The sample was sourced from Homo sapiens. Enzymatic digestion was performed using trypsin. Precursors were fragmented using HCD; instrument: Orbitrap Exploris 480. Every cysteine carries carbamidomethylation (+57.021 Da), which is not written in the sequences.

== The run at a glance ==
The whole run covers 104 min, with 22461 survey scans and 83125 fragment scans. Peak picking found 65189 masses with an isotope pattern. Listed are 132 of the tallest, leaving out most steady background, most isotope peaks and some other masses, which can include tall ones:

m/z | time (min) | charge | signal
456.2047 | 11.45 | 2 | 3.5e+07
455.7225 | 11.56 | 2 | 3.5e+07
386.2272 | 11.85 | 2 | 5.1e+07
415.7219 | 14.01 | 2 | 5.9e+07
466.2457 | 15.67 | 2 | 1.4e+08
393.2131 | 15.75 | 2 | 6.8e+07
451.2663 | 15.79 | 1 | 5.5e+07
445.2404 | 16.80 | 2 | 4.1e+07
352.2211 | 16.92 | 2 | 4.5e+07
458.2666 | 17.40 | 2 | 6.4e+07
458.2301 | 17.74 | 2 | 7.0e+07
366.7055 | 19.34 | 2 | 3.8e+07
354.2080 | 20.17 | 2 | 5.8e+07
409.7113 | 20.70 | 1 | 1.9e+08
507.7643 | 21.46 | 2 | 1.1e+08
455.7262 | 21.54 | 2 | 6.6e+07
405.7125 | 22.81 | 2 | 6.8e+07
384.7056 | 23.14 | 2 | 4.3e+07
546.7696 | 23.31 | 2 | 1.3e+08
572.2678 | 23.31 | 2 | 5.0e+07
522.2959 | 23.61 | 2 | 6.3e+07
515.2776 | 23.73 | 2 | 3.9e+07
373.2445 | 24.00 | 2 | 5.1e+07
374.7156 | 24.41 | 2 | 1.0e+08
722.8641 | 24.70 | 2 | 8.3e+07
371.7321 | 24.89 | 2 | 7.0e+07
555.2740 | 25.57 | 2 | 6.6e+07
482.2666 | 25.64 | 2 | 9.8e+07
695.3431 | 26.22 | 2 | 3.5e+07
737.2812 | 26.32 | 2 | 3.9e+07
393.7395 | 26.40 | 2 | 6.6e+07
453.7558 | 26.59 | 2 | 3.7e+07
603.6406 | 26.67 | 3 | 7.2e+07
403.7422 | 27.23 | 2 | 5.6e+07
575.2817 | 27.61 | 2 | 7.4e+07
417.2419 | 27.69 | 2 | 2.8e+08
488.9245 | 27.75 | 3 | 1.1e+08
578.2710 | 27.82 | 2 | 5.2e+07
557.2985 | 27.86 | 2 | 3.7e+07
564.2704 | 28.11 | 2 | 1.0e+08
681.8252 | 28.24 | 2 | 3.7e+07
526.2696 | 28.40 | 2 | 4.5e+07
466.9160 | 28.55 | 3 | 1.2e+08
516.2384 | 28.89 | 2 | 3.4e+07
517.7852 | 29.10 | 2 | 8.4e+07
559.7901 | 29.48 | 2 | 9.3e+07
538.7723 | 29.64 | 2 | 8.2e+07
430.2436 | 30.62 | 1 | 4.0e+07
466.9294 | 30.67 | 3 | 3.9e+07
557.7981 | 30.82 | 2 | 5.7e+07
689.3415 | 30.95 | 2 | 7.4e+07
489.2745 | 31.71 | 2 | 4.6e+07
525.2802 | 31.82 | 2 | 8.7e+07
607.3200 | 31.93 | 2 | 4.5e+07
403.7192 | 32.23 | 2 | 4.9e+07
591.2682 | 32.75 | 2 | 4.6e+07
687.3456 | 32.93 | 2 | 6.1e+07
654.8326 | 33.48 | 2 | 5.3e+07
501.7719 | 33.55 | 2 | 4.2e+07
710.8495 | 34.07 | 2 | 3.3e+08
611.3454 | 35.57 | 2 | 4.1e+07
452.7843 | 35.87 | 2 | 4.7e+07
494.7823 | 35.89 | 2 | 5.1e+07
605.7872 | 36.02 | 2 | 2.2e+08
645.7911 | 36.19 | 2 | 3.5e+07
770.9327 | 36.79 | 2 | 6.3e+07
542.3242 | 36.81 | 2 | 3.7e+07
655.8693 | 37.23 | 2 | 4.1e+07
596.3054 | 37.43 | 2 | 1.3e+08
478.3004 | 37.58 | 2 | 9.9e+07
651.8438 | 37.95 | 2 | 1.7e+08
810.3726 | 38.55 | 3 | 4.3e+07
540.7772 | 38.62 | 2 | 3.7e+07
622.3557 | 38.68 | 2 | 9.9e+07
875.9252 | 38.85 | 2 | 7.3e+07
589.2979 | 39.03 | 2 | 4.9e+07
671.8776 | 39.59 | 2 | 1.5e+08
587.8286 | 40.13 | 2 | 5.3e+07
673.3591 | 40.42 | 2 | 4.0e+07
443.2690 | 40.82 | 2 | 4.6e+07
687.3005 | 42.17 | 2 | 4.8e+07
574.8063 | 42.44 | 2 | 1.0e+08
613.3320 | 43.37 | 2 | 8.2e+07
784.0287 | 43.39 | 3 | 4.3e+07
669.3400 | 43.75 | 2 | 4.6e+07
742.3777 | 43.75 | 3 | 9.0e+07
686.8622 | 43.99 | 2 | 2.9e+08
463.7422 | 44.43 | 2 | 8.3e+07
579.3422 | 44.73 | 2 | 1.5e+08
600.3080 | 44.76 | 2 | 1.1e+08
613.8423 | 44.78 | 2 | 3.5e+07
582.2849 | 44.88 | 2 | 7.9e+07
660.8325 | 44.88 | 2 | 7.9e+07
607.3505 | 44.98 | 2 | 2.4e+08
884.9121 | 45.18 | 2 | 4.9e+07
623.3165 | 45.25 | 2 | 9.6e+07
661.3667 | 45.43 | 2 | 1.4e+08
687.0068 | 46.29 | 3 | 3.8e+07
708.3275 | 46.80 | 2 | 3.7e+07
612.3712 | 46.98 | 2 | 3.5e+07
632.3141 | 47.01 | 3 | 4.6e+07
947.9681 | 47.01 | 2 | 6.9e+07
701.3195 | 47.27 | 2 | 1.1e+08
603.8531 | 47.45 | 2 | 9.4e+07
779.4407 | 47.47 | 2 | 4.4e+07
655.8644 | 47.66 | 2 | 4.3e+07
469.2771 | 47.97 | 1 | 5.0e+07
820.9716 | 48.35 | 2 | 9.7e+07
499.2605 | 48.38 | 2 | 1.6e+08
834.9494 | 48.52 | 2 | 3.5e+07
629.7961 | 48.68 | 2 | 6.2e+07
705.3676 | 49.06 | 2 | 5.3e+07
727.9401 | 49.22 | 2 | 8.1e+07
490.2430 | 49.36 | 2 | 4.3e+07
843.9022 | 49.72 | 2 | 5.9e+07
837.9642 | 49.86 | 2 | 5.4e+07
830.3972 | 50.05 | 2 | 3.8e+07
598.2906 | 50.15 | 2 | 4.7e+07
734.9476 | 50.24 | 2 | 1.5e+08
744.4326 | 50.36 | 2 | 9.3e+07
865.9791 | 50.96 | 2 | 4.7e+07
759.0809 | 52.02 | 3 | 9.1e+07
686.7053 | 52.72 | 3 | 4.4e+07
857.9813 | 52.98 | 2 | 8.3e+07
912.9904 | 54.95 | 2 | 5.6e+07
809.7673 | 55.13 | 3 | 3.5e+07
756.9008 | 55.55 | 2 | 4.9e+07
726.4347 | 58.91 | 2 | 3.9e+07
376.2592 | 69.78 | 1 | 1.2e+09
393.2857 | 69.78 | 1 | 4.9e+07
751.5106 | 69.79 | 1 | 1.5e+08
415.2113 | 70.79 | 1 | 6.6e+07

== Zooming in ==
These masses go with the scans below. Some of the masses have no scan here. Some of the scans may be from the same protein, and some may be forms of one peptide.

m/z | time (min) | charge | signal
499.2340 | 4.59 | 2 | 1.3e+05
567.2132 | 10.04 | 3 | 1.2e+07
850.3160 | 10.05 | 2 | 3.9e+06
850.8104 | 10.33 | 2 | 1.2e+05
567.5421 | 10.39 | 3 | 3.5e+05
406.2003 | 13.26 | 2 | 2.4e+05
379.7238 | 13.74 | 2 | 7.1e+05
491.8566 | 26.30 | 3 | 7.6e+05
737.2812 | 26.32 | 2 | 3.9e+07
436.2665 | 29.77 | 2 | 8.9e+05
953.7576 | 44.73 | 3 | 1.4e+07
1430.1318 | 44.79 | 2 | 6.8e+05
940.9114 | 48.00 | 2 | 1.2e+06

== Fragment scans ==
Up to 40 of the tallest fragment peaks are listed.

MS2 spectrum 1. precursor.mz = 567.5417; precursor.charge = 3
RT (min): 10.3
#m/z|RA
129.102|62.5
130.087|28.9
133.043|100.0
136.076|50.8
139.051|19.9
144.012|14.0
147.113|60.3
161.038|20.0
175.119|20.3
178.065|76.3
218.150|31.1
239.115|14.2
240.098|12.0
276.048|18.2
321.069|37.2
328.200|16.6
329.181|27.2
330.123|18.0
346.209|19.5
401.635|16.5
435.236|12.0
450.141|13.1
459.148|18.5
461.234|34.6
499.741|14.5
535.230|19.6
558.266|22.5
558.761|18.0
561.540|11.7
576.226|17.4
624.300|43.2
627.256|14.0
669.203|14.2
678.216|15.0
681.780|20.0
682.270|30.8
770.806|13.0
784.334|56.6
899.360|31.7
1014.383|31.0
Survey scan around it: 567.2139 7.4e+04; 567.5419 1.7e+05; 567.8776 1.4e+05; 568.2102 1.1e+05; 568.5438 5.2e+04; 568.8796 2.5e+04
Explained peaks:
147.113 → y1
218.150 → y2
346.209 → y3
461.234 → y4
624.300 → y5
784.334 → y6
899.360 → y7
1014.383 → y8
576.226 → y9^2
321.069 → b2
401.635 → b6^2
459.148 → b7^2
678.216 → b10^2
129.102 → y1-H2O
130.087 → y1-NH3
328.200 → y3-H2O
329.181 → y3-NH3
681.780 → y11-H2O^2
682.270 → y11-NH3^2
450.141 → b7-H2O^2
669.203 → b10-H2O^2
133.043 → a1
561.540 → precursor-H2O^3
239.115 → internal TH
136.076 → immonium Y
Suggested sequence: CCQTHDN[Deamidated]CYDQAK (99%)

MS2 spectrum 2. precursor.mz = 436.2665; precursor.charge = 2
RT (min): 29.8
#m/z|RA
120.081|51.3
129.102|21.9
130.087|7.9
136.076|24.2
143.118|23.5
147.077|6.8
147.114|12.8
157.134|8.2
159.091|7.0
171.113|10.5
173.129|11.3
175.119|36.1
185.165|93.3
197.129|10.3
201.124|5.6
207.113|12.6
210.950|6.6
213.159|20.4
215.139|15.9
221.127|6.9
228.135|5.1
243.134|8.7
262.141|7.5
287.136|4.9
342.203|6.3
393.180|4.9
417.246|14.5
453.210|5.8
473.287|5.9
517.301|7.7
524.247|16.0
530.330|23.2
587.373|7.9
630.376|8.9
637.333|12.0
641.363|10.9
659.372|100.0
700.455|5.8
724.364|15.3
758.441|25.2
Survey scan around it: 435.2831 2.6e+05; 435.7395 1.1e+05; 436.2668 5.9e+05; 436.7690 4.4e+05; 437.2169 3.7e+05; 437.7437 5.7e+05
Explained peaks:
175.119 → y1
417.246 → y3
530.330 → y4
659.372 → y5
758.441 → y6
213.159 → b2
342.203 → b3
641.363 → y5-H2O
185.165 → a2
215.139 → internal EL-CO
243.134 → internal EL
Suggested sequence: LVELEIR (98%)

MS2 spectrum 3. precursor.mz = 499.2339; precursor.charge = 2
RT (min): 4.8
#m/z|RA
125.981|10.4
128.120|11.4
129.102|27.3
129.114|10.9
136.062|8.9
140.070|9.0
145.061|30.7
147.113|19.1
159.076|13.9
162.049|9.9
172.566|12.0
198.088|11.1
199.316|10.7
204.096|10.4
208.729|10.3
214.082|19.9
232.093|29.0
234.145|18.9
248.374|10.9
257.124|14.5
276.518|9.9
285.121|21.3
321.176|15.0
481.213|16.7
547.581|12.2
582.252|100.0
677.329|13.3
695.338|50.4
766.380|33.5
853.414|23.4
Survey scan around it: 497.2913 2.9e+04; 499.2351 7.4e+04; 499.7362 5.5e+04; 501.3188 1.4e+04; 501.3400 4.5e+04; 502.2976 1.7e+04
Explained peaks:
147.113 → y1
234.145 → y2
321.176 → y3
481.213 → y4
582.252 → y5
695.338 → y6
766.380 → y7
853.414 → y8
145.061 → b2
232.093 → b3
129.102 → y1-H2O
677.329 → y6-H2O
214.082 → b3-H2O
285.121 → b4-H2O
204.096 → a3
159.076 → internal SA
Suggested sequence: SGSAITCSSK (99%)

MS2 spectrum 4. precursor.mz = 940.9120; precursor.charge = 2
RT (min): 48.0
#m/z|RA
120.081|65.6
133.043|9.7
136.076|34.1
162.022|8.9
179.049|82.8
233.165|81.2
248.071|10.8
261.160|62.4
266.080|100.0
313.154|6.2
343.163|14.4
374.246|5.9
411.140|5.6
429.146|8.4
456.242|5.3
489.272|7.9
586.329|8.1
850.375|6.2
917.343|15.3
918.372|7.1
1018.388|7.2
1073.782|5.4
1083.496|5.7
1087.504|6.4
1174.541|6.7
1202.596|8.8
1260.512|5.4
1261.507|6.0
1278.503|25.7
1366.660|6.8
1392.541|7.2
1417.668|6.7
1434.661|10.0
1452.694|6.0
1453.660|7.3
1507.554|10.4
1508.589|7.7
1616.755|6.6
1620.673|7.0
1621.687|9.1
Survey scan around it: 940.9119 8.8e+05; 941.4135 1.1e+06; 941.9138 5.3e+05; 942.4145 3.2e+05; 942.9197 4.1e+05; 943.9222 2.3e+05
Explained peaks:
179.049 → y1
266.080 → y2
429.146 → y3
917.343 → y7
1018.388 → y8
1278.503 → y10
1392.541 → y11
1507.554 → y12
1620.673 → y13
261.160 → b2
374.246 → b3
489.272 → b4
1202.596 → b10
1452.694 → b12
248.071 → y2-H2O
411.140 → y3-H2O
1260.512 → y10-H2O
1434.661 → b12-H2O
233.165 → a2
343.163 → internal LDN
456.242 → internal LLDN
120.081 → immonium F
133.043 → immonium C(cam)
136.076 → immonium Y
1261.507 → y10-H2O iso1
1621.687 → y13 iso1
Suggested sequence: FLLDNPYTHTYSYSC (99%)

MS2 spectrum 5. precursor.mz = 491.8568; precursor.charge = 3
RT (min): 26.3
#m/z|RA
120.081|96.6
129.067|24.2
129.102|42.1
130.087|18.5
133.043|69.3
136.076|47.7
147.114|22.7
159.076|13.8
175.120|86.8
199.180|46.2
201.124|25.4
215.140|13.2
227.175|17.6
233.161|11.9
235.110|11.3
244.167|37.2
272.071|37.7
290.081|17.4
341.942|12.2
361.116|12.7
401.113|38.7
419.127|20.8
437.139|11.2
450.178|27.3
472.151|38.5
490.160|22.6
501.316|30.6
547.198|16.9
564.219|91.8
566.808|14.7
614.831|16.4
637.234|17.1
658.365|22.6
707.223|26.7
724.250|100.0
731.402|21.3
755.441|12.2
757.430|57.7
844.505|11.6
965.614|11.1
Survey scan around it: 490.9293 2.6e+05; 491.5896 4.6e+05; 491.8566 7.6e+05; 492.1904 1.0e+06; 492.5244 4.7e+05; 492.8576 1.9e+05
Explained peaks:
175.120 → y1
450.178 → y3
564.219 → y4
724.250 → y5
290.081 → b2
419.127 → b3
490.160 → b4
637.234 → b5
547.198 → y4-NH3
707.223 → y5-NH3
272.071 → b2-H2O
401.113 → b3-H2O
472.151 → b4-H2O
361.116 → internal CEA
120.081 → immonium F
133.043 → immonium C(cam)
Suggested sequence: ECEAFICNCDR (99%)

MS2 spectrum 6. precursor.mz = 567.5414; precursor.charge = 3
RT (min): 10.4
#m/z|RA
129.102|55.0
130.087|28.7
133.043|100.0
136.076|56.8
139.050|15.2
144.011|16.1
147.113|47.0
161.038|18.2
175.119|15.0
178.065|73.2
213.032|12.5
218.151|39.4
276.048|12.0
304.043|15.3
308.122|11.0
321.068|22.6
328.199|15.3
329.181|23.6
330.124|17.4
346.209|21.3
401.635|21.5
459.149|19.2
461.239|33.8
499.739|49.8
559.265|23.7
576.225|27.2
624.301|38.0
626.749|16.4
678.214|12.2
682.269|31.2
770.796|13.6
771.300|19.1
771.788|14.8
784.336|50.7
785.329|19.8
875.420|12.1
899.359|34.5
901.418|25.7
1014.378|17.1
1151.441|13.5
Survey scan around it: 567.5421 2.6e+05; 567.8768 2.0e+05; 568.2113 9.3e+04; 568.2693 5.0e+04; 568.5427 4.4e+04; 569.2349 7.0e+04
The same precursor as scan 1 and at about the same time. Recurring here: that scan's y2, y3, y4, y5, y6, y7, y8 and y9^2.
Explained peaks:
147.113 → y1
218.151 → y2
346.209 → y3
461.239 → y4
624.301 → y5
784.336 → y6
899.359 → y7
1014.378 → y8
1151.441 → y9
576.225 → y9^2
626.749 → y10^2
770.796 → y12^2
321.068 → b2
401.635 → b6^2
459.149 → b7^2
678.214 → b10^2
129.102 → y1-H2O
130.087 → y1-NH3
328.199 → y3-H2O
329.181 → y3-NH3
682.269 → y11-NH3^2
133.043 → a1
136.076 → immonium Y
771.300 → y12^2 iso1
Suggested sequence: CCQTHDN[Deamidated]CYDQAK (99%)

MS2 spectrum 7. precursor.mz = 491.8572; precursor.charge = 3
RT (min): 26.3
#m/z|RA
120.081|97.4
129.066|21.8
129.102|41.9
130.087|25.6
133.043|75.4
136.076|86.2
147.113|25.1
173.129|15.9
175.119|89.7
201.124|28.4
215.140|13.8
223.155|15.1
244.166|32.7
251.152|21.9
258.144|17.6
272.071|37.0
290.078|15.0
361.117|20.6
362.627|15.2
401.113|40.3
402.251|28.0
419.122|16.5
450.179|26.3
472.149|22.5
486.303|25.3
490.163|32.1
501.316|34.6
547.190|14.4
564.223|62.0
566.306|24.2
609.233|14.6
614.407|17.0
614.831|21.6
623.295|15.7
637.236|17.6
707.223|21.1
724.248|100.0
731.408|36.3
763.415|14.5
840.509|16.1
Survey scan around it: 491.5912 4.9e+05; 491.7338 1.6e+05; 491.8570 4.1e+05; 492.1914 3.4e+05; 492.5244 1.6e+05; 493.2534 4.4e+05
The same precursor as scan 5 and at about the same time. Shared peaks include that scan's b2, b3, b4, b5, y1, y3, y4 and y5.
Explained peaks:
175.119 → y1
450.179 → y3
564.223 → y4
724.248 → y5
362.627 → y5^2
290.078 → b2
419.122 → b3
490.163 → b4
637.236 → b5
547.190 → y4-NH3
707.223 → y5-NH3
272.071 → b2-H2O
401.113 → b3-H2O
472.149 → b4-H2O
609.233 → a5
361.117 → internal CEA
120.081 → immonium F
133.043 → immonium C(cam)
Suggested sequence: ECEAFICNCDR (99%)

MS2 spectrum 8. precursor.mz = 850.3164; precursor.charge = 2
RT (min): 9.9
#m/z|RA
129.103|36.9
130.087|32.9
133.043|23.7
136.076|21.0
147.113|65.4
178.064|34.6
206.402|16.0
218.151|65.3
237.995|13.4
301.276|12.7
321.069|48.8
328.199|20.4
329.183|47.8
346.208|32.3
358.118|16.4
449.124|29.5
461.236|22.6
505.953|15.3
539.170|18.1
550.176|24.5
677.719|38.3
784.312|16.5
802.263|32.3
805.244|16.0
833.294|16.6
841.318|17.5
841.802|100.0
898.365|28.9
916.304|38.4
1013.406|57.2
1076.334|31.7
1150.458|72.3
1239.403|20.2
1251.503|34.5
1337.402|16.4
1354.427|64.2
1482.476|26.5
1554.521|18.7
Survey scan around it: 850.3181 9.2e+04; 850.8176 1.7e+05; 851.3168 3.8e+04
Relative to scan 6, the neutral mass is about 0.98 Da lighter. Shared peaks include scan 6's b2, y1, y2, y3 and y4. Moved by the same mass, divided by the ion's charge: scan 6's b10^2 to 677.719, y7 to 898.365, y8 to 1013.406, y9 to 1150.458.
Explained peaks:
147.113 → y1
218.151 → y2
346.208 → y3
461.236 → y4
898.365 → y7
1013.406 → y8
1150.458 → y9
1251.503 → y10
321.069 → b2
449.124 → b3
550.176 → b4
802.263 → b6
916.304 → b7
1076.334 → b8
1239.403 → b9
1354.427 → b10
677.719 → b10^2
1482.476 → b11
129.103 → y1-H2O
130.087 → y1-NH3
328.199 → y3-H2O
329.183 → y3-NH3
1337.402 → b10-NH3
133.043 → a1
841.318 → precursor-H2O^2
841.802 → precursor-NH3^2
136.076 → immonium Y
Suggested sequence: CCQTHDNCYDQAK (99%)

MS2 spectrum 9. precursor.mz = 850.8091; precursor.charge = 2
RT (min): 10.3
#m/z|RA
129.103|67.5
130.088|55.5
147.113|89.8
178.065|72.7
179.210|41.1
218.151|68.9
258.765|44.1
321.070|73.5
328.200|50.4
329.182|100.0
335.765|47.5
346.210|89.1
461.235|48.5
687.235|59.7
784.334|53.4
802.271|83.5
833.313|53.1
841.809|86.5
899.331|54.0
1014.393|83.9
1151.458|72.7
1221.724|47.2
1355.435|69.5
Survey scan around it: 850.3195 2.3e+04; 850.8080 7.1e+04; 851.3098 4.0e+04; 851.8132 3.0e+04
The same neutral mass as scan 1, at another charge and at about the same time. Shared peaks include scan 1's b2, y1, y2, y3, y4, y6 and y8.
Explained peaks:
147.113 → y1
218.151 → y2
346.210 → y3
461.235 → y4
784.334 → y6
1014.393 → y8
1151.458 → y9
321.070 → b2
687.235 → b5
802.271 → b6
1355.435 → b10
129.103 → y1-H2O
130.088 → y1-NH3
328.200 → y3-H2O
329.182 → y3-NH3
841.809 → precursor-H2O^2
Suggested sequence: CCQTHDN[Deamidated]CYDQAK (98%)

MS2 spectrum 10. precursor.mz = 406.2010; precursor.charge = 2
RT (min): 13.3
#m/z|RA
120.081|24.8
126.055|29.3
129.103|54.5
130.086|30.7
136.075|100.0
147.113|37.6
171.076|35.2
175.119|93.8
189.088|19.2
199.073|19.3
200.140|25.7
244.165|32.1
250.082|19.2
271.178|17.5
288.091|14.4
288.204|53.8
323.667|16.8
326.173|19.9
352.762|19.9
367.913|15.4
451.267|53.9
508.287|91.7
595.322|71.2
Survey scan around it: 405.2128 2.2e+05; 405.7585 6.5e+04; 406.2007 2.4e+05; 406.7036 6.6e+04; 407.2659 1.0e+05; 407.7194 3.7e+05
Explained peaks:
175.119 → y1
288.204 → y2
451.267 → y3
508.287 → y4
595.322 → y5
271.178 → y2-NH3
199.073 → b2-H2O
189.088 → a2
136.075 → immonium Y
Suggested sequence: ESSGYLR (99%)

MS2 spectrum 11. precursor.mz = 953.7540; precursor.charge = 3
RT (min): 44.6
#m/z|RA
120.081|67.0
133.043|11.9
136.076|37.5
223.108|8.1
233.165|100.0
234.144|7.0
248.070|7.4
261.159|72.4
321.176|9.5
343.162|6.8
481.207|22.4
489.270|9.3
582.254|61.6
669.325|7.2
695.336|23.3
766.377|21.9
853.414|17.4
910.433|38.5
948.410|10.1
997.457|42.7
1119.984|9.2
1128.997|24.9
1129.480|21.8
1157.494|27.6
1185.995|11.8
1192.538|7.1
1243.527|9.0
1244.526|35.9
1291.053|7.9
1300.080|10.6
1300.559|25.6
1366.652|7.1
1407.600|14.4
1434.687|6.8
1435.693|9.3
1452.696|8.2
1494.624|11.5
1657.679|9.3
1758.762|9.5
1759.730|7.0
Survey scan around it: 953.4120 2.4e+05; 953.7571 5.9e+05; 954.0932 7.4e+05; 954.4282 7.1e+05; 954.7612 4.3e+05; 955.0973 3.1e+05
Against scan 4, the neutral mass is about 978.43 Da heavier. Shared peaks include scan 4's b2, b4 and b12. Shifted by that mass: that scan's y1 to 1157.494 (y11 here), y2 to 1244.526 (y12 here), y3 to 1407.600 (y13 here).
Explained peaks:
234.144 → y2
321.176 → y3
481.207 → y4
582.254 → y5
695.336 → y6
766.377 → y7
853.414 → y8
910.433 → y9
997.457 → y10
1157.494 → y11
1244.526 → y12
1407.600 → y13
1494.624 → y14
1657.679 → y15
1758.762 → y16
948.410 → y17^2
1128.997 → y20^2
1185.995 → y21^2
1243.527 → y22^2
1300.080 → y23^2
261.159 → b2
489.270 → b4
1452.696 → b12
1119.984 → y20-H2O^2
1291.053 → y23-H2O^2
1434.687 → b12-H2O
233.165 → a2
248.070 → internal SC
343.162 → internal LDN
120.081 → immonium F
133.043 → immonium C(cam)
136.076 → immonium Y
1435.693 → b12-H2O iso1
Suggested sequence: FLLDNPYTHTYSYSCSGSAITCSSK (99%)

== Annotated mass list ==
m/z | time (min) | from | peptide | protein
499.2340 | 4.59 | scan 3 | SGSAITCSSK | PLA2G1B
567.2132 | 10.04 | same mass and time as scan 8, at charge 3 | CCQTHDNCYDQAK | PLA2G1B
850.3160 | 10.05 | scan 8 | CCQTHDNCYDQAK | PLA2G1B
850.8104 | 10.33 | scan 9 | CCQTHDN[Deamidated]CYDQAK | PLA2G1B
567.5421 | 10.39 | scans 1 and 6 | CCQTHDN[Deamidated]CYDQAK | PLA2G1B
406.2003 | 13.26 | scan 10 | ESSGYLR | MEP1A
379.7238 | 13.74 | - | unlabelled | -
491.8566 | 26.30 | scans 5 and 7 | ECEAFICNCDR | PLA2G1B
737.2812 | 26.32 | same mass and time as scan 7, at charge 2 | ECEAFICNCDR | PLA2G1B
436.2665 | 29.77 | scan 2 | LVELEIR | TUFM (or a close relative)
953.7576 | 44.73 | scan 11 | FLLDNPYTHTYSYSCSGSAITCSSK | PLA2G1B
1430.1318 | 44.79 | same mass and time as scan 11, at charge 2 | FLLDNPYTHTYSYSCSGSAITCSSK | PLA2G1B
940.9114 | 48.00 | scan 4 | FLLDNPYTHTYSYSC | PLA2G1B

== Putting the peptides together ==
- Scans 1, 3, 4, 5, 6, 7, 8, 9 and 11: 5 peptides of Phospholipase A2 (PLA2G1B, P04054). These scans cover residues 66-78, 85-109 and 112-122 of its 148 residues.